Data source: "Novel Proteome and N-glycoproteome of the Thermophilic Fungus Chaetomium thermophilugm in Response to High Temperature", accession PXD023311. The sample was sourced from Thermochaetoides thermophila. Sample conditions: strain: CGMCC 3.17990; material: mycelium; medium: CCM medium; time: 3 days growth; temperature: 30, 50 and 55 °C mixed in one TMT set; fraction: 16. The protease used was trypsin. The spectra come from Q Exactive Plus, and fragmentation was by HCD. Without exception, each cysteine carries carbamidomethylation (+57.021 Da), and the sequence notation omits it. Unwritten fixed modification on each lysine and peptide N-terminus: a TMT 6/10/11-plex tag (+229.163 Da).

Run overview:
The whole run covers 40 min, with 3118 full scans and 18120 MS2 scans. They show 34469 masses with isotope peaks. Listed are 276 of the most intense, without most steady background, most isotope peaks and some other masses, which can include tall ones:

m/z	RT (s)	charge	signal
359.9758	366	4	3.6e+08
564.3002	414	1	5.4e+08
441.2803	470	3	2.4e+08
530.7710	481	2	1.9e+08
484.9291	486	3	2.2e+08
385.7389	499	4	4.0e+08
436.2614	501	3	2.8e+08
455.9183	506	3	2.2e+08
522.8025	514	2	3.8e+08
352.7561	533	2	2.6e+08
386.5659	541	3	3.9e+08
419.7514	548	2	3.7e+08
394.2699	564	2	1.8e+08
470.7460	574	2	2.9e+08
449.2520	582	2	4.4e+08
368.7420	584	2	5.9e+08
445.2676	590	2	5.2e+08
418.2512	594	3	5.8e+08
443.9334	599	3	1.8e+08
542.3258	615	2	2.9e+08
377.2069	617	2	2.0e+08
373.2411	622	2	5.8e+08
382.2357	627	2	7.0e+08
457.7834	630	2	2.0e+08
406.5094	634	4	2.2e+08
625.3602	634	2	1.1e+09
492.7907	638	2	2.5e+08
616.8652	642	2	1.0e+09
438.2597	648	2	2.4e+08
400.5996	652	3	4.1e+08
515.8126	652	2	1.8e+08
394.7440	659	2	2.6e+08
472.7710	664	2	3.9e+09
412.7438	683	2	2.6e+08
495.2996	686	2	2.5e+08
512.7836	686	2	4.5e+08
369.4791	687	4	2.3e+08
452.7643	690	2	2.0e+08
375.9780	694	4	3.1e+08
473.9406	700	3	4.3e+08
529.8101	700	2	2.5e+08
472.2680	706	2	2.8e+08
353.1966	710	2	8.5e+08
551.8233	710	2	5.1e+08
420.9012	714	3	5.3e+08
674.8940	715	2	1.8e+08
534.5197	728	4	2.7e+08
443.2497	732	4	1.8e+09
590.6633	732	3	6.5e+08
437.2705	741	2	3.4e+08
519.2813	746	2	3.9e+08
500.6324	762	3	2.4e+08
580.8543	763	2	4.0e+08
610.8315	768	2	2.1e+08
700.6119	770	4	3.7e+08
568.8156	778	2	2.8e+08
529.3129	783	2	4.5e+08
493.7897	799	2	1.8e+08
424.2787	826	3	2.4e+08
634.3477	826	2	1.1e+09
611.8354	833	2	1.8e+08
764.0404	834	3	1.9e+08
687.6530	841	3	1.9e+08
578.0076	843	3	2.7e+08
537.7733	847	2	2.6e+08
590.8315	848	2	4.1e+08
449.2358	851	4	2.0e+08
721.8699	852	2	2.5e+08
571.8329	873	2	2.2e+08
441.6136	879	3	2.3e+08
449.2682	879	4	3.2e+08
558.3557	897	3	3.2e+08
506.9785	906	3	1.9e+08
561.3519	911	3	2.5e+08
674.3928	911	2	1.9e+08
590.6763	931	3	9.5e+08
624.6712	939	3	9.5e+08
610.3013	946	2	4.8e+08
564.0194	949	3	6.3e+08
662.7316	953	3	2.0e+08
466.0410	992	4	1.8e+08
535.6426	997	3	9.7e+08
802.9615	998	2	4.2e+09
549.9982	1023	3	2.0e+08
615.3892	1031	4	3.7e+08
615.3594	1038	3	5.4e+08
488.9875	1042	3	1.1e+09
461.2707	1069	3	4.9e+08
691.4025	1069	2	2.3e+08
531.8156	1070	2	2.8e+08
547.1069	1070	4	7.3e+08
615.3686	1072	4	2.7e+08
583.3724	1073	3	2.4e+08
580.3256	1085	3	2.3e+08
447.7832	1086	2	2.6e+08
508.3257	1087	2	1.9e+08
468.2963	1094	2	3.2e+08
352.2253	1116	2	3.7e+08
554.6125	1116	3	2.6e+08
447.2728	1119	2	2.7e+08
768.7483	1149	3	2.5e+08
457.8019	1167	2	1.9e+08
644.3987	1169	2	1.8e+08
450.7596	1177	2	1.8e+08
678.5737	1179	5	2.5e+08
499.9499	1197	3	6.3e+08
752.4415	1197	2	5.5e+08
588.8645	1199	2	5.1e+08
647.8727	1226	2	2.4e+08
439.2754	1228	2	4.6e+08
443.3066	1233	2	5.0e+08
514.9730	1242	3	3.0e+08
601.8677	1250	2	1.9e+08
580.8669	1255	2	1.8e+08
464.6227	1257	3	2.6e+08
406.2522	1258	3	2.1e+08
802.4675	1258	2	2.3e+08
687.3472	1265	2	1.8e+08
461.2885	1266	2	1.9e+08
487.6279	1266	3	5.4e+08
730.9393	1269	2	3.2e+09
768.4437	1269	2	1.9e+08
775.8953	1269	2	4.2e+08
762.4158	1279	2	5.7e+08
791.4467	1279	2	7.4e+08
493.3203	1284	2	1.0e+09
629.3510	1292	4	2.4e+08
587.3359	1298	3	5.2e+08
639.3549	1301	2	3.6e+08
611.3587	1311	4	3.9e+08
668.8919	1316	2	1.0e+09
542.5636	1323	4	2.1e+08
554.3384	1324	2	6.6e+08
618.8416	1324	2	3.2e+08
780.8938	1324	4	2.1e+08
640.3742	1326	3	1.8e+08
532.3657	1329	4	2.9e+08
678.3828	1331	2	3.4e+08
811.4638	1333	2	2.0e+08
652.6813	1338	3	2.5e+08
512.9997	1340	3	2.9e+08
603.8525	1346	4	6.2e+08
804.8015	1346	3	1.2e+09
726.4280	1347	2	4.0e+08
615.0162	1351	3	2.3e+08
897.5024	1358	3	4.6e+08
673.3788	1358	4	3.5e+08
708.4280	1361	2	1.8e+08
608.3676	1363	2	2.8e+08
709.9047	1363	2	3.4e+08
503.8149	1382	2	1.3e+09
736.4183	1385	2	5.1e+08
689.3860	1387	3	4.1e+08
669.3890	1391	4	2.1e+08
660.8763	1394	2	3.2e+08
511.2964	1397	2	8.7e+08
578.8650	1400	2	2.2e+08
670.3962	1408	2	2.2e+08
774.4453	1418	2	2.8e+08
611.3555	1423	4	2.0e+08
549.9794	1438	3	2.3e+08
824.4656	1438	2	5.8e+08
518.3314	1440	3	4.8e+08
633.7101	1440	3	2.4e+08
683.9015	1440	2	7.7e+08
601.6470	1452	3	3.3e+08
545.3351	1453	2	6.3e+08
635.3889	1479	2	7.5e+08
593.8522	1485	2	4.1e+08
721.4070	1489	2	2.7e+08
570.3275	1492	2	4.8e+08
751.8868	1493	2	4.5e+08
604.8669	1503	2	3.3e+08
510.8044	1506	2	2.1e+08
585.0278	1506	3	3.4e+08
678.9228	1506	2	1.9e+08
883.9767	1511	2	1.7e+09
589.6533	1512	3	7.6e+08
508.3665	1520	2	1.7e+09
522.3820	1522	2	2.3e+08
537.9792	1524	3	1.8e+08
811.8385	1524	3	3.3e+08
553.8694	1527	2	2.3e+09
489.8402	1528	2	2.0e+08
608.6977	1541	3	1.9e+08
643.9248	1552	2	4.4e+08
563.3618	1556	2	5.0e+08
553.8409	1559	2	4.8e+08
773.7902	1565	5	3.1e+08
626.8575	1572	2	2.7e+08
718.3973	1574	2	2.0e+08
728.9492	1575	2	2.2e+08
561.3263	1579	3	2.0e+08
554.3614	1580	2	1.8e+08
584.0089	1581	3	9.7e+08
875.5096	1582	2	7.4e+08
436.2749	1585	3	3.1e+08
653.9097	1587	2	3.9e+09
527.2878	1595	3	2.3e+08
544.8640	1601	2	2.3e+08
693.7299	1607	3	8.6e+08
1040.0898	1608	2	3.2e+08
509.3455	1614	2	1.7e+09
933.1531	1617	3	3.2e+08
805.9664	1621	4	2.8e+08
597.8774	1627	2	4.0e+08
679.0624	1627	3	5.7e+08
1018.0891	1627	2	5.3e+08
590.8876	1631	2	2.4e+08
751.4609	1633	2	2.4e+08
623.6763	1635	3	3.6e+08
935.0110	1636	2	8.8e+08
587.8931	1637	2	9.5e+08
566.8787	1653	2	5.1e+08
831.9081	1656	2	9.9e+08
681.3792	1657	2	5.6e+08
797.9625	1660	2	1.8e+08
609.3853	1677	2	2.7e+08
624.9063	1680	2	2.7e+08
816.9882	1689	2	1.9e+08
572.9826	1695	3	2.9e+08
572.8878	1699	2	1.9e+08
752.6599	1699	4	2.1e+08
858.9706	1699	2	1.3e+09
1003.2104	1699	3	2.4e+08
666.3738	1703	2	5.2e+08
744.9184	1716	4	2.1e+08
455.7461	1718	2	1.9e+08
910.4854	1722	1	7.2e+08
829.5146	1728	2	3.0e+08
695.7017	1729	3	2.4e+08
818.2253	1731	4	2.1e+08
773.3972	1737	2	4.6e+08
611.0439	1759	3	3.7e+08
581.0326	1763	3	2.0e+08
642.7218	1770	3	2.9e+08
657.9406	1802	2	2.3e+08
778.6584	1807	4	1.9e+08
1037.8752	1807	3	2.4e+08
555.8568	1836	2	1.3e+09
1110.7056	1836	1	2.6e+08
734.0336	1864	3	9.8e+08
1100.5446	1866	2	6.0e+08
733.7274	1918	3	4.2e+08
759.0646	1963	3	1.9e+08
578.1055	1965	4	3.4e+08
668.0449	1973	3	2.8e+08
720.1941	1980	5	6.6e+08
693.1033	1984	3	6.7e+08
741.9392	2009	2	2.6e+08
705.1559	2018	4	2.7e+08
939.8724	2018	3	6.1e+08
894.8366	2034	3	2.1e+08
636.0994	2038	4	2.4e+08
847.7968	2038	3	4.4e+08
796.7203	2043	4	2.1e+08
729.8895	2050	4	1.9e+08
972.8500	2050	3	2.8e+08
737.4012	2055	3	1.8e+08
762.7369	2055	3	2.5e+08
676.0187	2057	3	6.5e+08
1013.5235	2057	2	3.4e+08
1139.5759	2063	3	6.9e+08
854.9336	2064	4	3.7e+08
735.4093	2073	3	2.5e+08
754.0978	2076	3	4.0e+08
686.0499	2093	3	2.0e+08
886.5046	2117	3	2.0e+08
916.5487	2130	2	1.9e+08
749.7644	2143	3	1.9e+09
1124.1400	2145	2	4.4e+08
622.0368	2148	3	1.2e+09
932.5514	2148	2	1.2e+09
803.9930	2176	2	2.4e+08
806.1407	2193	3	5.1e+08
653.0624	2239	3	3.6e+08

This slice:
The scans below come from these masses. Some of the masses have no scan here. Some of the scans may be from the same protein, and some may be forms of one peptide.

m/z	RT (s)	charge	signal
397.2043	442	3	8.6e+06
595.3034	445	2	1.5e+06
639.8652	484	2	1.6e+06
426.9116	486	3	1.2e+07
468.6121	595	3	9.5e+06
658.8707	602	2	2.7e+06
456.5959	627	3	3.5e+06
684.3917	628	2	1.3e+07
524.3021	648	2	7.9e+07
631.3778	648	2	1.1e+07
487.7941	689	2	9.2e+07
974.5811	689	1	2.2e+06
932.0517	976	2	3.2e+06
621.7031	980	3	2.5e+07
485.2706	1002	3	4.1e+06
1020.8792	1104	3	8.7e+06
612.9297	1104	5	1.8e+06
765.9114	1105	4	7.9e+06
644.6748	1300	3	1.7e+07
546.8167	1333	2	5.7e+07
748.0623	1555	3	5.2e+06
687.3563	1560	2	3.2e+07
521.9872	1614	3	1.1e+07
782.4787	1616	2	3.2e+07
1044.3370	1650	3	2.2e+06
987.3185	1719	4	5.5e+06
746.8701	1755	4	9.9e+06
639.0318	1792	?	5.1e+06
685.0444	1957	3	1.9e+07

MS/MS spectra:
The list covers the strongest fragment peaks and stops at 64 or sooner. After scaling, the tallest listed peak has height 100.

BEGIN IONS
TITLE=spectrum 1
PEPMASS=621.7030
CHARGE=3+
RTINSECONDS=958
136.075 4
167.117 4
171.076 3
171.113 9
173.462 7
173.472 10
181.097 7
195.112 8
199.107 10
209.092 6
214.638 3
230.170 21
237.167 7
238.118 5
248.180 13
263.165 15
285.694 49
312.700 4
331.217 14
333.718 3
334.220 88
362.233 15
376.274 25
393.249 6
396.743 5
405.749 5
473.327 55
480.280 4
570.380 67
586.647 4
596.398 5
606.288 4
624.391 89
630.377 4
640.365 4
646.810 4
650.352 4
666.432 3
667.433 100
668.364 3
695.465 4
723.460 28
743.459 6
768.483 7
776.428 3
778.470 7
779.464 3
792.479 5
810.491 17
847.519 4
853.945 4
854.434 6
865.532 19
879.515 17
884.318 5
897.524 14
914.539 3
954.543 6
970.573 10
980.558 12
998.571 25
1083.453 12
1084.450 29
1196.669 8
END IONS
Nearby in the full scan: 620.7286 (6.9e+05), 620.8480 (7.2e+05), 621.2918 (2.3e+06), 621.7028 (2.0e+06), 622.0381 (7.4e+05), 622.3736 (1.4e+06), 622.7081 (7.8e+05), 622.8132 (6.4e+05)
What each peak is: 376.274 y1 +K; 473.327 y2 +P; 237.167 y2^2; 570.380 y3 +P; 285.694 y3^2; 667.433 y4 +P; 334.220 y4^2; 768.483 y5 +T; 865.532 y6 +P; 331.217 b1 +T; 624.391 b4 +PPV; 723.460 b5 +V; 810.491 b6 +S; 897.524 b7 +S; 998.571 b8 +T; 1196.669 b10 +PT; 847.519 y6-H2O; 792.479 b6-H2O; 879.515 b7-H2O; 980.558 b8-H2O; 596.398 a4; 695.465 a5; 970.573 a8; 167.117 PP-CO internal; 171.113 TP-CO internal; 181.097 TP-H2O internal; 195.112 PP internal; 199.107 TP internal; 393.249 PPVV internal; 480.280 PPVVS internal; 230.170 intact tag
Sequence: TPPVVSSTPTPPPK - confident, 99%
From: MIF4G domain-containing protein (CTHT_0071550, G0SFP0, Chaetomium thermophilum)

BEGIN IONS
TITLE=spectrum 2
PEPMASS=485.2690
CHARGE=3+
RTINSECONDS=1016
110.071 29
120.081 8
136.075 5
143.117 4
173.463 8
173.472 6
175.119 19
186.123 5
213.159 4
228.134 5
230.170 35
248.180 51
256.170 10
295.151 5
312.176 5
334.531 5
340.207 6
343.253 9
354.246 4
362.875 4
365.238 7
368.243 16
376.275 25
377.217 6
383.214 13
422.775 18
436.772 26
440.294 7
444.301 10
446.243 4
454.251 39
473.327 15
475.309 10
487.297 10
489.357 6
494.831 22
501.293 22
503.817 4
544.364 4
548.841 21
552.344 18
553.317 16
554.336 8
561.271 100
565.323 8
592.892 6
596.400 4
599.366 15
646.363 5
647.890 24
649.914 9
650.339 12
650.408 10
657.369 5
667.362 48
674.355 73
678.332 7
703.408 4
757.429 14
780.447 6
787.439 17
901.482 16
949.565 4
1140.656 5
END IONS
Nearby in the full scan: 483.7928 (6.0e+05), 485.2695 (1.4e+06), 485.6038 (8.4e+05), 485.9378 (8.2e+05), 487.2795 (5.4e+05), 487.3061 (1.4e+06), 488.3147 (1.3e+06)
What each peak is: 175.119 y1 +R; 312.176 y2 +H; 383.214 y3 +A; 454.251 y4 +A; 553.317 y5 +V; 667.362 y6 +N; 780.447 y7 +I; 446.243 b2 +TD; 561.271 b3 +D; 674.355 b4 +I; 787.439 b5 +I; 901.482 b6 +N; 295.151 y2-NH3; 650.339 y6-NH3; 646.363 a4; 228.134 IN internal; 110.071 immonium H; 230.170 intact tag
Sequence: TDDIINVAAHR - confident, 99%
From: Uncharacterized protein (CTHT_0051450, G0SDE0, Chaetomium thermophilum)

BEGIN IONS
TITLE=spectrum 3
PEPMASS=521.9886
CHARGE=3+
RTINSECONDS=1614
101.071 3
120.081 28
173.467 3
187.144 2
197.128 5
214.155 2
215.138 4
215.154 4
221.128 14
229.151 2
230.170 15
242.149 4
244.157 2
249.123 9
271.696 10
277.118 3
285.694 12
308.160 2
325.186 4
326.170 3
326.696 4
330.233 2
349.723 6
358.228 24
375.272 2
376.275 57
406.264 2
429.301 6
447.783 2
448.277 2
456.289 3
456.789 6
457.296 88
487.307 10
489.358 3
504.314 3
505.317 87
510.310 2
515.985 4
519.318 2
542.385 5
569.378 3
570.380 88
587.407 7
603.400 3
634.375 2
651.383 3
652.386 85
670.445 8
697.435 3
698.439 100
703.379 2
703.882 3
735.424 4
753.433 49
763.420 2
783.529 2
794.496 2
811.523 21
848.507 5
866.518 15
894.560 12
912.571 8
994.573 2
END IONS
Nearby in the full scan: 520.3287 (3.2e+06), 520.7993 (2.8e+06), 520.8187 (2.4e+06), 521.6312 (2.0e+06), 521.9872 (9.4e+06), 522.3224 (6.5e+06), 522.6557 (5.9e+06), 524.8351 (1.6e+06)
What each peak is: 376.275 y1 +K; 505.317 y2 +E; 652.386 y3 +F; 326.696 y3^2; 753.433 y4 +T; 866.518 y5 +L; 994.573 y6 +Q; 358.228 b1 +Q; 457.296 b2 +V; 570.380 b3 +I; 698.439 b4 +Q; 811.523 b5 +L; 912.571 b6 +T; 487.307 y2-H2O; 244.157 y2-H2O^2; 634.375 y3-H2O; 735.424 y4-H2O; 848.507 y5-H2O; 794.496 b5-NH3; 894.560 b6-H2O; 330.233 a1; 429.301 a2; 542.385 a3; 670.445 a4; 783.529 a5; 515.985 parent-H2O^3; 187.144 LT-CO internal; 197.128 LT-H2O internal; 214.155 IQ-CO internal; 215.138 LT internal; 221.128 TF-CO internal; 242.149 IQ internal; 249.123 TF internal; 277.118 FE internal; 101.071 immonium Q; 120.081 immonium F; 230.170 intact tag
Sequence: QVIQLTFEK - confident, 99%
From: MIF4G domain-containing protein (CTHT_0071550, G0SFP0, Chaetomium thermophilum)

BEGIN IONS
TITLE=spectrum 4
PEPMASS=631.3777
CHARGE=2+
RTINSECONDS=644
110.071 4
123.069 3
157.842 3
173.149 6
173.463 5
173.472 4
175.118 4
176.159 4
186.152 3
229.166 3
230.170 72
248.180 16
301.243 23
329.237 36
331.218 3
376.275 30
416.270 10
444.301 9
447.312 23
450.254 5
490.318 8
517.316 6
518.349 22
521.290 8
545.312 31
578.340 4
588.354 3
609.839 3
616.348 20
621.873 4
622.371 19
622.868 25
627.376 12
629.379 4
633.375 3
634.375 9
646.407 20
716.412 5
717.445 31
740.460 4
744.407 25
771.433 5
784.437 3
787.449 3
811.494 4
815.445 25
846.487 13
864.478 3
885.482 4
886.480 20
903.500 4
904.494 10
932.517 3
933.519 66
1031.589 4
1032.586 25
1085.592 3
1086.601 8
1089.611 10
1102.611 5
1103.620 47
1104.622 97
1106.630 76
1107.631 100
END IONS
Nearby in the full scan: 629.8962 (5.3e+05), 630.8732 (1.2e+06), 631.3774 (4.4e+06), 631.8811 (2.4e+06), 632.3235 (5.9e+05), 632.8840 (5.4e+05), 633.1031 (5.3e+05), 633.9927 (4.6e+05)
What each peak is: 376.275 y1 +K; 447.312 y2 +A; 518.349 y3 +A; 646.407 y4 +Q; 717.445 y5 +A; 846.487 y6 +E; 933.519 y7 +S; 329.237 b1 +V; 416.270 b2 +S; 545.312 b3 +E; 616.348 b4 +A; 744.407 b5 +Q; 815.445 b6 +A; 886.480 b7 +A; 629.379 y4-NH3; 301.243 a1; 517.316 a3; 588.354 a4; 716.412 a5; 787.449 a6; 622.371 parent-H2O^2; 622.868 parent-NH3^2; 230.170 intact tag
Sequence: VSEAQAAK - confident, 99%
From: MIF4G domain-containing protein (CTHT_0071550, G0SFP0, Chaetomium thermophilum)

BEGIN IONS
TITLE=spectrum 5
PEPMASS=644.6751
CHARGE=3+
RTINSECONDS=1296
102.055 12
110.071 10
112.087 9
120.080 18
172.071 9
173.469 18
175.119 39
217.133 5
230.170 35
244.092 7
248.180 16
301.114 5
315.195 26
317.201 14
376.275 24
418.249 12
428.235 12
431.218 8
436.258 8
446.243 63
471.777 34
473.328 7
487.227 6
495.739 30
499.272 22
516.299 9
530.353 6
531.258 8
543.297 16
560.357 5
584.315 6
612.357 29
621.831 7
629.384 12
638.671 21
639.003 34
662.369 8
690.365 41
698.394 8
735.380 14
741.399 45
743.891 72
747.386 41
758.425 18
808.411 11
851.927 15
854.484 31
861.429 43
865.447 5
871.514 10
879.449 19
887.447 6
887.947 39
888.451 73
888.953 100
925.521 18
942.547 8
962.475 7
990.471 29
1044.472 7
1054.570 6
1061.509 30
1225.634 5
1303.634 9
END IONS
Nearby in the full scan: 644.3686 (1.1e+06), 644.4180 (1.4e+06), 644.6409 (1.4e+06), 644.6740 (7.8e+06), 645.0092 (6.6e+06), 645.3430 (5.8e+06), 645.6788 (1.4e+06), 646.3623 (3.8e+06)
What each peak is: 175.119 y1 +R; 516.299 y4 +ANR; 629.384 y5 +L; 315.195 y5^2; 758.425 y6 +E; 871.514 y7 +L; 436.258 y7^2; 942.547 y8 +A; 471.777 y8^2; 621.831 y11^2 +GNE; 743.891 y13^2 +PF; 808.411 y14^2 +E; 317.201 b1 +S; 446.243 b2 +E; 543.297 b3 +P; 690.365 b4 +F; 747.386 b5 +G; 861.429 b6 +N; 990.471 b7 +E; 1061.509 b8 +A; 1303.634 b10 +LE; 879.449 b14^2; 499.272 y4-NH3; 612.357 y5-NH3; 741.399 y6-NH3; 854.484 y7-NH3; 925.521 y8-NH3; 1054.570 y9-NH3; 584.315 y10-H2O^2; 1225.634 y11-NH3; 735.380 y13-NH3^2; 428.235 b2-H2O; 1044.472 b8-NH3; 418.249 a2; 662.369 a4; 962.475 a7; 638.671 parent-H2O^3; 639.003 parent-NH3^3; 172.071 GN internal; 244.092 NE internal; 301.114 GNE internal; 102.055 immonium E; 112.087 immonium R-NH3; 120.080 immonium F; 230.170 intact tag
Sequence: SEPFGNEALELANRR - confident, 99%
From: Probable endonuclease LCL3 (CTHT_0013430, G0S1F7, Chaetomium thermophilum)

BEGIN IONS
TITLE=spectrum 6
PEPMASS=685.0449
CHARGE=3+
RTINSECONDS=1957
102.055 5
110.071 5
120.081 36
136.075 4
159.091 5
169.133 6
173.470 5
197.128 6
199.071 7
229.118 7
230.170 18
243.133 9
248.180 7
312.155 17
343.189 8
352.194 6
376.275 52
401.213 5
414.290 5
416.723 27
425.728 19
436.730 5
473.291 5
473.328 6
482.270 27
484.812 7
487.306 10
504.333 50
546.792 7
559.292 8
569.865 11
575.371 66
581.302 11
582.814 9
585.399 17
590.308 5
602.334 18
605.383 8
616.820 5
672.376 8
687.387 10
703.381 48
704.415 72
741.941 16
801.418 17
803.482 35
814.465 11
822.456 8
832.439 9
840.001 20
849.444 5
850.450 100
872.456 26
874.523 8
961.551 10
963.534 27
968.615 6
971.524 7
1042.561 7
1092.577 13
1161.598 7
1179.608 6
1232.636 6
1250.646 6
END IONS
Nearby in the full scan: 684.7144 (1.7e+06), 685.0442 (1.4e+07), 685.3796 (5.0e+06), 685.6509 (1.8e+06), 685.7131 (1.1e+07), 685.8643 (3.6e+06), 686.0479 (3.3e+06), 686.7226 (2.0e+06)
What each peak is: 376.275 y1 +K; 504.333 y2 +Q; 575.371 y3 +A; 704.415 y4 +E; 803.482 y5 +V; 874.523 y6 +A; 961.551 y7 +S; 473.291 b3 +SGV; 602.334 b4 +E; 703.381 b5 +T; 850.450 b6 +F; 963.534 b7 +L; 1092.577 b8 +E; 1179.608 b9 +S; 1250.646 b10 +A; 487.306 y2-NH3; 687.387 y4-NH3; 832.439 b6-H2O; 1161.598 b9-H2O; 1232.636 b10-H2O; 822.456 a6; 229.118 VE internal; 243.133 LE internal; 102.055 immonium E; 120.081 immonium F; 230.170 intact tag
Sequence: SGVETFLESAVEAQK - confident, 99%
From: Putative vacuolar protein sorting-associated protein (CTHT_0068290, G0SH11, Chaetomium thermophilum)

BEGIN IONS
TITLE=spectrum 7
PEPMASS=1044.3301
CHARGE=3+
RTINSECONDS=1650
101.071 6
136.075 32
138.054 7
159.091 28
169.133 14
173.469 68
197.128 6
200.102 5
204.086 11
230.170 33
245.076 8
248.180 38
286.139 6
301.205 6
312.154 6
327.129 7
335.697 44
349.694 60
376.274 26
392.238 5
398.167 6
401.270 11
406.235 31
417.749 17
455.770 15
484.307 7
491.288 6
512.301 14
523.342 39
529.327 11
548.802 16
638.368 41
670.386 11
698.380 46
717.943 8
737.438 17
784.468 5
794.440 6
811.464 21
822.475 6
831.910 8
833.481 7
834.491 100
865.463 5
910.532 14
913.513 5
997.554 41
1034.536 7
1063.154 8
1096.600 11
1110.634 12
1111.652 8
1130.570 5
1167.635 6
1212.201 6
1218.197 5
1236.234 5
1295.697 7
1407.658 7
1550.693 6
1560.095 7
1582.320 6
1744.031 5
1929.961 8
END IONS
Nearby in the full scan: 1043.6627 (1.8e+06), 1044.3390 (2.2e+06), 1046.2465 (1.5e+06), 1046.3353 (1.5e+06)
What each peak is: no assignments
Sequence: no peptide assigned

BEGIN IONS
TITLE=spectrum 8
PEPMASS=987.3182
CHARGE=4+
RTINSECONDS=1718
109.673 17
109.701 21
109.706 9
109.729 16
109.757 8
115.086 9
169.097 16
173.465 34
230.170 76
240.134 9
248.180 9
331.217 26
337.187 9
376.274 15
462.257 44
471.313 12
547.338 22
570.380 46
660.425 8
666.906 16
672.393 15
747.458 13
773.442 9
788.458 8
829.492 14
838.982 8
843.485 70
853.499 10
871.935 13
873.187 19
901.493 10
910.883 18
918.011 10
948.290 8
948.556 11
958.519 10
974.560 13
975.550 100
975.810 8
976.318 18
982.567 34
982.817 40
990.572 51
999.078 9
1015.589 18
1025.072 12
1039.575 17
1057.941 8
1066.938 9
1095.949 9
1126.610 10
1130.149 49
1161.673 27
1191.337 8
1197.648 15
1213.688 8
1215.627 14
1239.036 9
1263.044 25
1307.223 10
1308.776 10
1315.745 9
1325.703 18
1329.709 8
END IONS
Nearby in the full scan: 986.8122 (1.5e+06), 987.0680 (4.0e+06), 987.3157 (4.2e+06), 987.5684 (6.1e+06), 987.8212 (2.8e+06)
What each peak is: 376.274 y1 +K; 547.338 y3 +GN; 660.425 y4 +I; 747.458 y5 +S; 975.550 y7 +PM; 666.906 y8^2 +K; 788.458 y10^2 +GW; 838.982 y11^2 +T; 918.011 y13^2 +SA; 974.560 y14^2 +I; 1025.072 y15^2 +T; 1130.149 y17^2 +PI; 1308.776 y18^2 +K; 1057.941 y23^3; 1161.673 y26^3 +PLT; 331.217 b1 +T; 462.257 b2 +M; 672.393 b4 +PL; 773.442 b5 +T; 901.493 b6 +Q; 958.519 b7 +G; 1215.627 b9 +QE; 843.485 b11^2 +IK; 948.556 b13^2 +PI; 999.078 b14^2 +T; 1213.688 b19^2; 990.572 b21^3 +WK; 982.567 parent-NH3^4; 230.170 intact tag; 982.817 parent-NH3^4 13C
Sequence: TMPLTQGQEIKPITISATGWKPMSIGNK isolated at M+2 - confident, 99%
From: MIF4G domain-containing protein (CTHT_0071550, G0SFP0, Chaetomium thermophilum)

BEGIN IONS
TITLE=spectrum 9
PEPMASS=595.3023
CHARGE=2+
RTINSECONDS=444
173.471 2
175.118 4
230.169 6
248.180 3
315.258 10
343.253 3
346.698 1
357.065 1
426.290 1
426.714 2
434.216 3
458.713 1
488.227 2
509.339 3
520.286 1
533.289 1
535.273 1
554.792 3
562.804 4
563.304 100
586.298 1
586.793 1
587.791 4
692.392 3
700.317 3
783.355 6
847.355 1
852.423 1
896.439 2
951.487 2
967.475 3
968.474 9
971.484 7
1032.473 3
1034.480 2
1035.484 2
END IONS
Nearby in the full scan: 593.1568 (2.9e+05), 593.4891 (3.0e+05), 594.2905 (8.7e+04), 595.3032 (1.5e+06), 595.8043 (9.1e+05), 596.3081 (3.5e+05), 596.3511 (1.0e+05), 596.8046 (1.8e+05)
What each peak is: 175.118 y1 +R; 434.216 y3 +CV; 700.317 y5 +HE; 847.355 y6 +M[+15.9949]; 343.253 b1 +I; 458.713 b5^2; 783.355 y6-CH4SO; 426.290 b2-CH4SO; 692.392 b4-CH4SO; 852.423 b5-CH4SO; 951.487 b6-CH4SO; 315.258 a1; 563.304 parent-CH4SO^2; 586.298 parent-H2O^2; 586.793 parent-NH3^2; 230.169 intact tag
Sequence: IM[+15.9949]HECVR - probable, 90%
From: MIF4G domain-containing protein (CTHT_0071550, G0SFP0, Chaetomium thermophilum)

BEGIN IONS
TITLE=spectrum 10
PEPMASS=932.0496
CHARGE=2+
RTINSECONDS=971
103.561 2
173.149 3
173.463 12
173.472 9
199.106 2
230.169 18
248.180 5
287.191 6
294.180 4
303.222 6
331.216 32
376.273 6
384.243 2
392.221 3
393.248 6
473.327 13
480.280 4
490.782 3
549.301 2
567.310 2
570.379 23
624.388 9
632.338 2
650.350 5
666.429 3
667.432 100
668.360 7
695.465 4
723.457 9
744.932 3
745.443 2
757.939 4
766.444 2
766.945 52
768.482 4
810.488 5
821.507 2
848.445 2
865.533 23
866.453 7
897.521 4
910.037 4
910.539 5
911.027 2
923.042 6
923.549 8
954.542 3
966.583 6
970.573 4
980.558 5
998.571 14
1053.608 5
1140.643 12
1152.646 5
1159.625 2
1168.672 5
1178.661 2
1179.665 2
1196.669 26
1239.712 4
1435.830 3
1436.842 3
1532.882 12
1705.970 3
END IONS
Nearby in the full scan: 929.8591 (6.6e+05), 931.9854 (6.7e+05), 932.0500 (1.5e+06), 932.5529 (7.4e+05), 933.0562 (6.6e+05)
The same neutral mass as scan 1, at another charge and at about the same time. The peaks in common include scan 1's b8, b10, y1, y2, y3, y4, y5 and y6.
What each peak is: 376.273 y1 +K; 473.327 y2 +P; 570.379 y3 +P; 667.432 y4 +P; 768.482 y5 +T; 865.533 y6 +P; 966.583 y7 +T; 1053.608 y8 +S; 1140.643 y9 +S; 1239.712 y10 +V; 1435.830 y12 +PV; 1532.882 y13 +P; 766.945 y13^2; 331.216 b1 +T; 624.388 b4 +PPV; 723.457 b5 +V; 810.488 b6 +S; 897.521 b7 +S; 998.571 b8 +T; 1196.669 b10 +PT; 757.939 y13-H2O^2; 980.558 b8-H2O; 1178.661 b10-H2O; 303.222 a1; 695.465 a5; 970.573 a8; 1168.672 a10; 923.042 parent-H2O^2; 199.106 TP internal; 294.180 PPV internal; 393.248 PPVV internal; 480.280 PPVVS internal; 567.310 PPVVSS internal; 230.169 intact tag; 923.549 parent-H2O^2 13C; 1179.665 b10-H2O 13C; 1436.842 y12 13C
Sequence: TPPVVSSTPTPPPK - confident, 99%
From: MIF4G domain-containing protein (CTHT_0071550, G0SFP0, Chaetomium thermophilum)

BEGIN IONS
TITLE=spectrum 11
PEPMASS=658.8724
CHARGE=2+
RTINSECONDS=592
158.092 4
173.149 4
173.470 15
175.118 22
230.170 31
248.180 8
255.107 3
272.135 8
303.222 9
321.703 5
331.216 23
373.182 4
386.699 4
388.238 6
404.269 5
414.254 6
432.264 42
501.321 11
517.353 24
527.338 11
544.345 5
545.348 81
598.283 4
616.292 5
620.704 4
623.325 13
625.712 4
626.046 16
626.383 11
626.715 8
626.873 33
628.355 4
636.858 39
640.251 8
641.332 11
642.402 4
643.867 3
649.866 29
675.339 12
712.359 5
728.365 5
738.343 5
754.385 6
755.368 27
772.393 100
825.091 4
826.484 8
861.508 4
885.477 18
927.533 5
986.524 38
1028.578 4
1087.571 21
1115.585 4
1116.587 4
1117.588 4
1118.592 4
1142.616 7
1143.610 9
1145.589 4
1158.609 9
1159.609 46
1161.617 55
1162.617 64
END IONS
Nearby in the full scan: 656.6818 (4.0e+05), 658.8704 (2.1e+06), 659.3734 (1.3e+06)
What each peak is: 175.118 y1 +R; 675.339 y6; 772.393 y7 +P; 386.699 y7^2; 885.477 y8 +L; 986.524 y9 +T; 331.216 b1 +T; 432.264 b2 +T; 545.348 b3 +L; 642.402 b4 +P; 826.484 b6 +PS; 927.533 b7 +T; 1028.578 b8 +T; 1142.616 b9 +N; 158.092 y1-NH3; 272.135 y2-NH3; 373.182 y3-NH3; 754.385 y7-H2O; 755.368 y7-NH3; 414.254 b2-H2O; 527.338 b3-H2O; 303.222 a1; 404.269 a2; 517.353 a3; 649.866 parent-H2O^2; 598.283 PPSTTN internal; 230.170 intact tag; 1143.610 b9 13C
Sequence: TTLPPSTTNR - confident, 99%
From: Putative vacuolar protein sorting-associated protein (CTHT_0068290, G0SH11, Chaetomium thermophilum)

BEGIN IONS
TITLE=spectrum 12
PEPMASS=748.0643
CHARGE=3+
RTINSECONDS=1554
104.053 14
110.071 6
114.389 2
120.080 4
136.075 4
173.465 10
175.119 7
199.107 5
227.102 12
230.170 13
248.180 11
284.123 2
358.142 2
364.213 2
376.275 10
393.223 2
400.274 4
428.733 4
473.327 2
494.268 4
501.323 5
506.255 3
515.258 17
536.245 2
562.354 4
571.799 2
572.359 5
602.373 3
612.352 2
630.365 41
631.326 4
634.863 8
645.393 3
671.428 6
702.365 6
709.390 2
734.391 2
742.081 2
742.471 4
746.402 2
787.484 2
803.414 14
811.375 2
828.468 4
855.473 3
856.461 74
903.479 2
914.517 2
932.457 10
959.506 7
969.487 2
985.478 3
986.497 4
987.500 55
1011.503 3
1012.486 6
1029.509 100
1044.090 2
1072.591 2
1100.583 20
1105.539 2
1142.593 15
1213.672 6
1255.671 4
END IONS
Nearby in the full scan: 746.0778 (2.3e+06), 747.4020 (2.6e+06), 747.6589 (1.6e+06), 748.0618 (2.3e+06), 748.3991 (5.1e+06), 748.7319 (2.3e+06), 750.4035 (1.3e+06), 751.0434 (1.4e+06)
What each peak is: 175.119 y1 +R; 393.223 y3 +AF; 494.268 y4 +T; 631.326 y5 +H; 702.365 y6 +A; 803.414 y7 +T; 932.457 y8 +E; 1029.509 y9 +P; 515.258 y9^2; 1142.593 y10 +L; 571.799 y10^2; 1255.671 y11 +I; 400.274 b2 +GI; 501.323 b3 +T; 630.365 b4 +E; 856.461 b6 +PE; 987.500 b7 +M; 1100.583 b8 +I; 1213.672 b9 +L; 1011.503 y9-H2O; 1012.486 y9-NH3; 506.255 y9-H2O^2; 612.352 b4-H2O; 969.487 b7-H2O; 473.327 a3; 602.373 a4; 828.468 a6; 959.506 a7; 1072.591 a8; 199.107 EP-CO internal; 227.102 EP internal; 358.142 PEM internal; 536.245 PETAH internal; 104.053 immonium M; 110.071 immonium H; 120.080 immonium F; 230.170 intact tag
Sequence: GITEPEMILPETAHTAFR - confident, 99%
From: sphinganine-1-phosphate aldolase (CTHT_0007890, G0RZW7, Chaetomium thermophilum)

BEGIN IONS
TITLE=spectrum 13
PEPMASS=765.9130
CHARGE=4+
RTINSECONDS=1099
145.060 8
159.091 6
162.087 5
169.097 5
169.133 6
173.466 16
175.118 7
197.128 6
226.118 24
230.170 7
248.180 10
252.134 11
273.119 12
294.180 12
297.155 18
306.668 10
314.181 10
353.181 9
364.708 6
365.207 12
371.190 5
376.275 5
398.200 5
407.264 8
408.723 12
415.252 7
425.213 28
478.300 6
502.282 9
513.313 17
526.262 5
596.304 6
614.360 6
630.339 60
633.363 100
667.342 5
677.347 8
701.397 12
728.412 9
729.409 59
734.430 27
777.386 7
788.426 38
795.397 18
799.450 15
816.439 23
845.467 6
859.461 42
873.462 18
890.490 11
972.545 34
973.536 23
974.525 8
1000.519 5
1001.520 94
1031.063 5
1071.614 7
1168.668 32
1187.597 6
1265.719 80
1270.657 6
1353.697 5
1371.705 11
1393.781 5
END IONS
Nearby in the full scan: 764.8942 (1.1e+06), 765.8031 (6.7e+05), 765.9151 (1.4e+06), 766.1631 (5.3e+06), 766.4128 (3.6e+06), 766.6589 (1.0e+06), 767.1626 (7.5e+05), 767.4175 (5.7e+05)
What each peak is: 175.118 y1 +R; 513.313 y4 +PLQ; 614.360 y5 +T; 701.397 y6 +S; 788.426 y7 +S; 859.461 y8 +A; 972.545 y9 +I; 1071.614 y10 +V; 1168.668 y11 +P; 1265.719 y12 +P; 633.363 y12^2; 1393.781 y13 +Q; 845.467 y16^2 +PQA; 415.252 b2 +NA; 502.282 b3 +S; 630.339 b4 +Q; 729.409 b5 +V; 816.439 b6 +S; 873.462 b7 +G; 1001.520 b8 +Q; 1270.657 b11 +PAT; 1371.705 b12 +T; 1353.697 b12-H2O; 145.060 SG internal; 169.097 PA internal; 169.133 PV-CO internal; 197.128 PV internal; 226.118 QP internal; 273.119 SGQ internal; 294.180 PPV internal; 297.155 QPA internal; 371.190 PATT internal; 398.200 QPAT internal; 407.264 PPVI internal; 425.213 PQAQ internal; 478.300 PPVIA internal; 596.304 PATTPQ internal; 230.170 intact tag
Sequence: NASQVSGQPATTPQAQPPVIASSTPLQR - confident, 99%
From: MIF4G domain-containing protein (CTHT_0071550, G0SFP0, Chaetomium thermophilum)

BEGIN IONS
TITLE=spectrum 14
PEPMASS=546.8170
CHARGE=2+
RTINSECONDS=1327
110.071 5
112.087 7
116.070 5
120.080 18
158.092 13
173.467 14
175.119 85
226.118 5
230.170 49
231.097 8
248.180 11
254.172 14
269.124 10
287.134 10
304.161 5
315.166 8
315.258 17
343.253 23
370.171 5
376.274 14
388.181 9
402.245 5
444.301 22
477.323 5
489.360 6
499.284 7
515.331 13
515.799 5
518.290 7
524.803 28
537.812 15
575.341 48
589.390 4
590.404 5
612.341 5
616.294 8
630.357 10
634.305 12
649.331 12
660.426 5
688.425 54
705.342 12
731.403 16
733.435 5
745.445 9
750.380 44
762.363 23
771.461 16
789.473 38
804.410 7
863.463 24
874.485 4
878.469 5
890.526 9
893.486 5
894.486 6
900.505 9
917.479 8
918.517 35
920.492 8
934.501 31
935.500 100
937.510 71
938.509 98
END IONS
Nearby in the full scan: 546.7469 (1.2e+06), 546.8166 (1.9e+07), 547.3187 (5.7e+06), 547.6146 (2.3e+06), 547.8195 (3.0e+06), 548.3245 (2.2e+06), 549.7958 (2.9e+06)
What each peak is: 175.119 y1 +R; 304.161 y2 +E; 518.290 y4 +LT; 649.331 y5 +M; 750.380 y6 +T; 343.253 b1 +L; 444.301 b2 +T; 575.341 b3 +M; 688.425 b4 +L; 789.473 b5 +T; 918.517 b6 +E; 158.092 y1-NH3; 287.134 y2-NH3; 388.181 y3-NH3; 771.461 b5-H2O; 900.505 b6-H2O; 315.258 a1; 660.426 a4; 537.812 parent-H2O^2; 112.087 immonium R-NH3; 230.170 intact tag
Sequence: LTMLTER - confident, 99%
From: MIF4G domain-containing protein (CTHT_0071550, G0SFP0, Chaetomium thermophilum)

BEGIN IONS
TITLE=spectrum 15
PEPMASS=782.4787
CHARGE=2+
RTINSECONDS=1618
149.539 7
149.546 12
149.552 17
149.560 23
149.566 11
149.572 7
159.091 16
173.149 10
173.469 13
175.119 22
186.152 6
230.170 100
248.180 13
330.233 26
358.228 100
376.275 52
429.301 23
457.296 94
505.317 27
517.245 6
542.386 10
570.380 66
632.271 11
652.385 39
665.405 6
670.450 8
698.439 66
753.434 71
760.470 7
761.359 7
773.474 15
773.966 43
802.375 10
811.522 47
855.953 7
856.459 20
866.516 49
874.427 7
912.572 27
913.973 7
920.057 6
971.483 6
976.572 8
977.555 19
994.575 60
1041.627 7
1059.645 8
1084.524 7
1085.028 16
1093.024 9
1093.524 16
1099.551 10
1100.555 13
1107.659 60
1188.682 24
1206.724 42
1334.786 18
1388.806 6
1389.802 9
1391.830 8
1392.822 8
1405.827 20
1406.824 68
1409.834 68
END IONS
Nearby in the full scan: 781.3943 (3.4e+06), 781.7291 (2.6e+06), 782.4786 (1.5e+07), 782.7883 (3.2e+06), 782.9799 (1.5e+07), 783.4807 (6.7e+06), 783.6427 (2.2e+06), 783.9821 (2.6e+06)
Same neutral mass as scan 3, at another charge and at about the same time. Shared peaks include scan 3's b5, b6, y1, y2, y3, y4, y5 and y6.
What each peak is: 376.275 y1 +K; 505.317 y2 +E; 652.385 y3 +F; 753.434 y4 +T; 866.516 y5 +L; 994.575 y6 +Q; 1107.659 y7 +I; 1206.724 y8 +V; 358.228 b1 +Q; 457.296 b2 +V; 570.380 b3 +I; 698.439 b4 +Q; 811.522 b5 +L; 912.572 b6 +T; 1059.645 b7 +F; 1188.682 b8 +E; 976.572 y6-H2O; 977.555 y6-NH3; 1041.627 b7-H2O; 330.233 a1; 429.301 a2; 542.386 a3; 773.474 parent-H2O^2; 773.966 parent-NH3^2; 230.170 intact tag
Sequence: QVIQLTFEK - confident, 99%
From: MIF4G domain-containing protein (CTHT_0071550, G0SFP0, Chaetomium thermophilum)

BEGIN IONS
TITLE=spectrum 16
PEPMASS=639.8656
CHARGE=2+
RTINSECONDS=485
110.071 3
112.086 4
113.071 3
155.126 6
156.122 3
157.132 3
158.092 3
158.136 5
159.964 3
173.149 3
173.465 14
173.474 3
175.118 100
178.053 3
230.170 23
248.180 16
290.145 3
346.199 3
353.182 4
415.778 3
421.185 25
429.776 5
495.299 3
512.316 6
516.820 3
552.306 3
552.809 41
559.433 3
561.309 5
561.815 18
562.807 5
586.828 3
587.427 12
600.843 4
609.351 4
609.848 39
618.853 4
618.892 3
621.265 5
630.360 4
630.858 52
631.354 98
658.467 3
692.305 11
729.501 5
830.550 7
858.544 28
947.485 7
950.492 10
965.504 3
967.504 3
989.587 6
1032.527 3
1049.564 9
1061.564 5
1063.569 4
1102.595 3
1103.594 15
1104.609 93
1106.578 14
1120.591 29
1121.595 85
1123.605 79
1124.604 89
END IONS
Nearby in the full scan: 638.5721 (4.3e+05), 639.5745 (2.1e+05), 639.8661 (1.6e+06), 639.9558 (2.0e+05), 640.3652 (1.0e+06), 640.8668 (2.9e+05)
What each peak is: 175.118 y1 +R; 290.145 y2 +D; 421.185 y3 +M; 621.265 y5 +AE; 692.305 y6 +A; 587.427 b1 +K; 658.467 b2 +A; 729.501 b3 +A; 858.544 b4 +E; 429.776 b4^2; 989.587 b5 +M; 495.299 b5^2; 1104.609 b6 +D; 552.809 b6^2; 158.092 y1-NH3; 559.433 a1; 830.550 a4; 630.858 parent-H2O^2; 631.354 parent-NH3^2; 112.086 immonium R-NH3; 230.170 intact tag
Sequence: KAAEMDR - confident, 99%
From: MIF4G domain-containing protein (CTHT_0071550, G0SFP0, Chaetomium thermophilum)

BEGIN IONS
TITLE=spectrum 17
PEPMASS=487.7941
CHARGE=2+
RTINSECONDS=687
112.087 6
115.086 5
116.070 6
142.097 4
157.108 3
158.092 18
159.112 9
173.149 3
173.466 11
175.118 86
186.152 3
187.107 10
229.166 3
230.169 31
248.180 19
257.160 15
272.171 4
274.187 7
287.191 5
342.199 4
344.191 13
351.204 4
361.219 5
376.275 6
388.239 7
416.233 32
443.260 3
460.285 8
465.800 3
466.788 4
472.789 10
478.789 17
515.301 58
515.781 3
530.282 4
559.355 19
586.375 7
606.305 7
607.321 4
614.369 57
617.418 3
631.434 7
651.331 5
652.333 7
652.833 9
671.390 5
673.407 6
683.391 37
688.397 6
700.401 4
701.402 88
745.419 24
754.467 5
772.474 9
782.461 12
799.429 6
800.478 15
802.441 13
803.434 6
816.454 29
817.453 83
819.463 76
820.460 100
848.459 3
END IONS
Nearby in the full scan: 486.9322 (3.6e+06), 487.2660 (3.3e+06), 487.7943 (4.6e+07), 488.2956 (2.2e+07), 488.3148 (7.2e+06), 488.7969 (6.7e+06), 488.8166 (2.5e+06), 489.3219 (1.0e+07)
What each peak is: 175.118 y1 +R; 274.187 y2 +V; 361.219 y3 +S; 460.285 y4 +V; 559.355 y5 +V; 688.397 y6 +E; 287.191 b1 +G; 416.233 b2 +E; 515.301 b3 +V; 614.369 b4 +V; 701.402 b5 +S; 157.108 y1-H2O; 158.092 y1-NH3; 257.160 y2-NH3; 344.191 y3-NH3; 443.260 y4-NH3; 683.391 b5-H2O; 782.461 b6-H2O; 388.239 a2; 586.375 a4; 673.407 a5; 478.789 parent-H2O^2; 159.112 VS-CO internal; 187.107 VS internal; 112.087 immonium R-NH3; 230.169 intact tag
Sequence: GEVVSVR - confident, 99%
From: MIF4G domain-containing protein (CTHT_0071550, G0SFP0, Chaetomium thermophilum)

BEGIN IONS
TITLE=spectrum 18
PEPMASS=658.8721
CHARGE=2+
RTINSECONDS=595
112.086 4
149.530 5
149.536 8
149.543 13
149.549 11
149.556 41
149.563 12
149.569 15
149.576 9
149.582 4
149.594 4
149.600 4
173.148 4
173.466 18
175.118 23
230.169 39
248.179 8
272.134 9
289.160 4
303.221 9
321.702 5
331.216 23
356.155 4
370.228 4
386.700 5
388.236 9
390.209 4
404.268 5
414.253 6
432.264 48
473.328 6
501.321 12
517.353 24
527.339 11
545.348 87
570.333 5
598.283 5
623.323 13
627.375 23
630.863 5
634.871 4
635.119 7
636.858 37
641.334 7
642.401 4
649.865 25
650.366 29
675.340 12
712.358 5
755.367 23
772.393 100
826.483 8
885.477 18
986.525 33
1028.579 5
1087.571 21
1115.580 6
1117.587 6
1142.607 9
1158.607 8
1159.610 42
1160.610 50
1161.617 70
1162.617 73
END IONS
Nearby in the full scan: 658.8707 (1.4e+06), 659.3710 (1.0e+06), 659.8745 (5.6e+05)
The same precursor as scan 11 and at about the same time. Recurring here: that scan's b6, b8, y1, y6, y7, y7^2, y8 and y9.
What each peak is: 175.118 y1 +R; 289.160 y2 +N; 390.209 y3 +T; 675.340 y6 +PST; 772.393 y7 +P; 386.700 y7^2; 885.477 y8 +L; 986.525 y9 +T; 331.216 b1 +T; 432.264 b2 +T; 545.348 b3 +L; 642.401 b4 +P; 826.483 b6 +PS; 1028.579 b8 +TT; 272.134 y2-NH3; 755.367 y7-NH3; 414.253 b2-H2O; 527.339 b3-H2O; 303.221 a1; 404.268 a2; 517.353 a3; 649.865 parent-H2O^2; 598.283 PPSTTN internal; 112.086 immonium R-NH3; 230.169 intact tag; 650.366 parent-H2O^2 13C
Sequence: TTLPPSTTNR - confident, 99%
From: Putative vacuolar protein sorting-associated protein (CTHT_0068290, G0SH11, Chaetomium thermophilum)

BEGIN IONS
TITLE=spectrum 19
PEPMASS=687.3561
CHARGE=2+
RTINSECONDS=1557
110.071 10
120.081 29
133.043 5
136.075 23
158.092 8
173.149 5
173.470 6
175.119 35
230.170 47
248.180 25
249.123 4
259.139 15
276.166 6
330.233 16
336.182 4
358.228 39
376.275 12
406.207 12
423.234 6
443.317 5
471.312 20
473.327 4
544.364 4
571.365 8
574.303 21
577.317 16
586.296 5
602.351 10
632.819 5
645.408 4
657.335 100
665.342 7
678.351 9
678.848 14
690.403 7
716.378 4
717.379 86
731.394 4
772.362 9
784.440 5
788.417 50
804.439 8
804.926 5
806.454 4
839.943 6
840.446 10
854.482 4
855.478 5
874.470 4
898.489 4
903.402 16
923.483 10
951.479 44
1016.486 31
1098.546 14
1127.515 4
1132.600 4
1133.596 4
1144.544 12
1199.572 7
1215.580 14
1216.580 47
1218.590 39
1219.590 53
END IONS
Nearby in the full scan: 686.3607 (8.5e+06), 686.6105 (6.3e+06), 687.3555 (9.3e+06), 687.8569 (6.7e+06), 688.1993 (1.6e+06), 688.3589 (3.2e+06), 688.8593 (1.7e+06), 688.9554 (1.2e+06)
What each peak is: 175.119 y1 +R; 276.166 y2 +T; 423.234 y3 +F; 586.296 y4 +Y; 657.335 y5 +A; 772.362 y6 +D; 903.402 y7 +M; 1016.486 y8 +L; 358.228 b1 +Q; 471.312 b2 +L; 602.351 b3 +M; 717.379 b4 +D; 788.417 b5 +A; 951.479 b6 +Y; 1098.546 b7 +F; 158.092 y1-NH3; 259.139 y2-NH3; 406.207 y3-NH3; 330.233 a1; 443.317 a2; 923.483 a6; 678.351 parent-H2O^2; 678.848 parent-NH3^2; 249.123 FT internal; 120.081 immonium F; 136.075 immonium Y; 230.170 intact tag
Sequence: QLMDAYFTR - confident, 99%
From: MIF4G domain-containing protein (CTHT_0071550, G0SFP0, Chaetomium thermophilum)

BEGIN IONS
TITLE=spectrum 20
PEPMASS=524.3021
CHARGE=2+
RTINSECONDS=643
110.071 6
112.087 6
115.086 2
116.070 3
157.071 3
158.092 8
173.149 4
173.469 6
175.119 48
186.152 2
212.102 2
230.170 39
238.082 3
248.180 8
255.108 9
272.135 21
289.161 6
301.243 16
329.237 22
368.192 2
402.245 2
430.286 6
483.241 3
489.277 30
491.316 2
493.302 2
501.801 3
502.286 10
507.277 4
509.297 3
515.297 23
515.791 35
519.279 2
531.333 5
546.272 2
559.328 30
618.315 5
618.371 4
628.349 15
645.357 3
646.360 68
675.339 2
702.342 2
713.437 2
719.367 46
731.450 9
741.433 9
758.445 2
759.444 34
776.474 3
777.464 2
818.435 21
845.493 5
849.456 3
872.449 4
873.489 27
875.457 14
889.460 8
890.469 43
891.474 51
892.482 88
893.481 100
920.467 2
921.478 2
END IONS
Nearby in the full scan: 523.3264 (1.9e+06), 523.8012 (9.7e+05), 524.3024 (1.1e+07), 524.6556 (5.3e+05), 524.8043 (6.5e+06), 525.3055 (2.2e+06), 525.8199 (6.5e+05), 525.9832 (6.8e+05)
What each peak is: 175.119 y1 +R; 289.161 y2 +N; 402.245 y3 +I; 489.277 y4 +S; 618.315 y5 +E; 719.367 y6 +T; 329.237 b1 +V; 430.286 b2 +T; 559.328 b3 +E; 646.360 b4 +S; 759.444 b5 +I; 873.489 b6 +N; 158.092 y1-NH3; 272.135 y2-NH3; 702.342 y6-NH3; 628.349 b4-H2O; 741.433 b5-H2O; 301.243 a1; 531.333 a3; 731.450 a5; 845.493 a6; 515.297 parent-H2O^2; 515.791 parent-NH3^2; 112.087 immonium R-NH3; 230.170 intact tag
Sequence: VTESINR - confident, 99%
From: Probable endonuclease LCL3 (CTHT_0013430, G0S1F7, Chaetomium thermophilum)

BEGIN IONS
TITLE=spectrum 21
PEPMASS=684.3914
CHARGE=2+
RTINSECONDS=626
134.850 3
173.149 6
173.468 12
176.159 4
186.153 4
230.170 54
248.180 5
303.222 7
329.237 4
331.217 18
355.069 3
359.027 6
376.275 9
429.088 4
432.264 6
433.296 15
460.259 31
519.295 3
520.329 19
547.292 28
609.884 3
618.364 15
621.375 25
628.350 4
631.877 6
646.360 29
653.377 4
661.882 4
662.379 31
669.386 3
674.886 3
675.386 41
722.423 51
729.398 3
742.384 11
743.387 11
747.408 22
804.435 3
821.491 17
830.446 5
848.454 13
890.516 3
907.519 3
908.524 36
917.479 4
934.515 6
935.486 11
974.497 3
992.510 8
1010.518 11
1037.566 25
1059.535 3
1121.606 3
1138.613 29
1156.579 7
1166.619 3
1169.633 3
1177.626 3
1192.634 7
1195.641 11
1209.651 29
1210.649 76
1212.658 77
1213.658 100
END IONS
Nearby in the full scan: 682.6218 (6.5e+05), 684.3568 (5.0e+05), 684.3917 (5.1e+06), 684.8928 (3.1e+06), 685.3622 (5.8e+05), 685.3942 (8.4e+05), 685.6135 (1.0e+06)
What each peak is: 376.275 y1 +K; 433.296 y2 +G; 520.329 y3 +S; 621.375 y4 +T; 722.423 y5 +T; 821.491 y6 +V; 908.524 y7 +S; 1037.566 y8 +E; 331.217 b1 +T; 460.259 b2 +E; 547.292 b3 +S; 646.360 b4 +V; 747.408 b5 +T; 848.454 b6 +T; 935.486 b7 +S; 992.510 b8 +G; 890.516 y7-H2O; 628.350 b4-H2O; 729.398 b5-H2O; 830.446 b6-H2O; 917.479 b7-H2O; 974.497 b8-H2O; 303.222 a1; 432.264 a2; 618.364 a4; 675.386 parent-H2O^2; 230.170 intact tag
Sequence: TESVTTSGK - confident, 99%
From: MIF4G domain-containing protein (CTHT_0071550, G0SFP0, Chaetomium thermophilum)

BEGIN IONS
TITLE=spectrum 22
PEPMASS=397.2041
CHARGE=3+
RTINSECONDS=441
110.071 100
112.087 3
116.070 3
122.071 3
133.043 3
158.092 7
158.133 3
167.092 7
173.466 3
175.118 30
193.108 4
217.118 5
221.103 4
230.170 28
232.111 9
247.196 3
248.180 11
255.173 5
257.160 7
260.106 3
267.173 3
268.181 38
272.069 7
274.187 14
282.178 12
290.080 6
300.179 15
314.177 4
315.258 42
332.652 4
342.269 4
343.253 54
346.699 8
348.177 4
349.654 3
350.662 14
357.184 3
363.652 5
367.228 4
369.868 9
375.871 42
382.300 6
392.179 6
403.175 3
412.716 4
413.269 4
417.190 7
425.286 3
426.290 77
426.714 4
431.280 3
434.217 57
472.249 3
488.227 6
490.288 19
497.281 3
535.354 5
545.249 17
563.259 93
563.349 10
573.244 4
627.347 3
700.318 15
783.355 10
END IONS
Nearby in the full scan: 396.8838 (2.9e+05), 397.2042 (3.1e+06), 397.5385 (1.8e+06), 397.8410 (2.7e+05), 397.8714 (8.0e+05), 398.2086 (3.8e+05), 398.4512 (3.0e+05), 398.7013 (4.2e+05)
Same neutral mass as scan 9, in a different charge state and at about the same time. The peaks in common include that scan's b1, y1, y3 and y5.
What each peak is: 175.118 y1 +R; 274.187 y2 +V; 434.217 y3 +C; 563.259 y4 +E; 700.318 y5 +H; 350.662 y5^2; 343.253 b1 +I; 490.288 b2 +M[+15.9949]; 627.347 b3 +H; 314.177 b3^2; 158.092 y1-NH3; 257.160 y2-NH3; 417.190 y3-NH3; 545.249 y4-H2O; 783.355 y6-CH4SO; 426.290 b2-CH4SO; 563.349 b3-CH4SO; 315.258 a1; 375.871 parent-CH4SO^3; 232.111 CV-CO internal; 260.106 CV internal; 272.069 EC-H2O internal; 290.080 EC internal; 110.071 immonium H; 112.087 immonium R-NH3; 133.043 immonium C(cam); 230.170 intact tag
Sequence: IM[+15.9949]HECVR - confident, 99%
From: MIF4G domain-containing protein (CTHT_0071550, G0SFP0, Chaetomium thermophilum)

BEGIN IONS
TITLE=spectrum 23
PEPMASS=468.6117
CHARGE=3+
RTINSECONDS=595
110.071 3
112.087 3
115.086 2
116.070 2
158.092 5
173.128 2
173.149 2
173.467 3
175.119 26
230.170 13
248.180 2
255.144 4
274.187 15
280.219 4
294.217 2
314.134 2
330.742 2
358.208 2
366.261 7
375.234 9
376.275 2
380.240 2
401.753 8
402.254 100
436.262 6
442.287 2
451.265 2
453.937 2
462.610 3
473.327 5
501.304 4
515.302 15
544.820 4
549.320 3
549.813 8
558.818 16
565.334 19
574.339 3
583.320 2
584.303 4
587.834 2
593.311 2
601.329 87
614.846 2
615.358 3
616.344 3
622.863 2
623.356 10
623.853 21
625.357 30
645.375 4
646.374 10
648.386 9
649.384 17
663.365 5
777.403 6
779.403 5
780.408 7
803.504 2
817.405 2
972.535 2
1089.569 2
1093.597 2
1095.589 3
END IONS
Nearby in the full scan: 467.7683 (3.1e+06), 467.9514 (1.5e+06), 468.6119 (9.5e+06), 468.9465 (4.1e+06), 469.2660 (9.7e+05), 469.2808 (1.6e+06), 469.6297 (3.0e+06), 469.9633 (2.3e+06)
What each peak is: 175.119 y1 +R; 375.234 y3 +SI; 601.329 y5 +PE; 817.405 y7 +TD; 294.217 b1^2 +K; 803.504 b3 +TD; 402.254 b3^2; 515.302 b5^2 +PE; 558.818 b6^2 +S; 615.358 b7^2 +I; 158.092 y1-NH3; 358.208 y3-NH3; 583.320 y5-H2O; 584.303 y5-NH3; 549.813 b6-H2O^2; 462.610 parent-H2O^3; 314.134 TDP internal; 112.087 immonium R-NH3; 230.170 intact tag
Sequence: KTDPESIR - confident, 98%
From: Uncharacterized protein (CTHT_0005100, G0RY20, Chaetomium thermophilum)

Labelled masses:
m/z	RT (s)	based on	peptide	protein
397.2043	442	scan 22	IM[+15.9949]HECVR	MIF4G domain-containing protein (G0SFP0)
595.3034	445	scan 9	IM[+15.9949]HECVR	MIF4G domain-containing protein (G0SFP0)
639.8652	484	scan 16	KAAEMDR	MIF4G domain-containing protein (G0SFP0)
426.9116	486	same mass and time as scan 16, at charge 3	KAAEMDR	MIF4G domain-containing protein (G0SFP0)
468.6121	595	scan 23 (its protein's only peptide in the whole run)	KTDPESIR	Uncharacterized protein (G0RY20) (rests on one peptide)
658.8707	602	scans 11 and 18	TTLPPSTTNR	Putative vacuolar protein sorting-associated protein (G0SH11)
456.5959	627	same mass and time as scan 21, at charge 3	TESVTTSGK	MIF4G domain-containing protein (G0SFP0)
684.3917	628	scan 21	TESVTTSGK	MIF4G domain-containing protein (G0SFP0)
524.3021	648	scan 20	VTESINR	Probable endonuclease LCL3 (G0S1F7)
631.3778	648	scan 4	VSEAQAAK	MIF4G domain-containing protein (G0SFP0)
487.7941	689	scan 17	GEVVSVR	MIF4G domain-containing protein (G0SFP0)
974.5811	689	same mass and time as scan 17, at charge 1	GEVVSVR	MIF4G domain-containing protein (G0SFP0)
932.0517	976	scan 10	TPPVVSSTPTPPPK	MIF4G domain-containing protein (G0SFP0)
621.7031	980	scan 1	TPPVVSSTPTPPPK	MIF4G domain-containing protein (G0SFP0)
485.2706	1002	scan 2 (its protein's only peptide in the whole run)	TDDIINVAAHR	Uncharacterized protein (G0SDE0) (rests on one peptide)
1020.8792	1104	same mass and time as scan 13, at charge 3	NASQVSGQPATTPQAQPPVIASSTPLQR	MIF4G domain-containing protein (G0SFP0)
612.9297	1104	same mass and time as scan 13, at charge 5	NASQVSGQPATTPQAQPPVIASSTPLQR	MIF4G domain-containing protein (G0SFP0)
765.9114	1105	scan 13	NASQVSGQPATTPQAQPPVIASSTPLQR	MIF4G domain-containing protein (G0SFP0)
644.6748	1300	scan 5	SEPFGNEALELANRR	Probable endonuclease LCL3 (G0S1F7)
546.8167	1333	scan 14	LTMLTER	MIF4G domain-containing protein (G0SFP0)
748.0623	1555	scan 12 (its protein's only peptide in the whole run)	GITEPEMILPETAHTAFR	sphinganine-1-phosphate aldolase (G0RZW7) (rests on one peptide)
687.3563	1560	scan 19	QLMDAYFTR	MIF4G domain-containing protein (G0SFP0)
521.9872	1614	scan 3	QVIQLTFEK	MIF4G domain-containing protein (G0SFP0)
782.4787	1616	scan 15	QVIQLTFEK	MIF4G domain-containing protein (G0SFP0)
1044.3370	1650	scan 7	not assigned	-
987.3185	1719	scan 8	TMPLTQGQEIKPITISATGWKPMSIGNK isolated at M+2	MIF4G domain-containing protein (G0SFP0)
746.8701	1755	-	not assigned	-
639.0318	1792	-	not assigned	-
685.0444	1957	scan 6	SGVETFLESAVEAQK	Putative vacuolar protein sorting-associated protein (G0SH11)

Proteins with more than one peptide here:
- Scans 1, 3, 4, 8, 9, 10, 13, 14, 15, 16, 17, 19, 21 and 22: 11 peptides of MIF4G domain-containing protein (CTHT_0071550, G0SFP0, Chaetomium thermophilum). These scans cover residues 515-542, 591-604, 613-621, 851-857, 884-890, 1137-1172, 1233-1241, 1344-1357 and 1393-1401 of its 1608 residues.
- Scans 5 and 20: 2 peptides of Probable endonuclease LCL3 (CTHT_0013430, G0S1F7, Chaetomium thermophilum). These scans cover residues 528-542 and 826-832 of its 885 residues.
- Scans 6, 11 and 18: 2 peptides of Putative vacuolar protein sorting-associated protein (CTHT_0068290, G0SH11, Chaetomium thermophilum). These scans cover residues 115-124 and 524-538 of its 589 residues.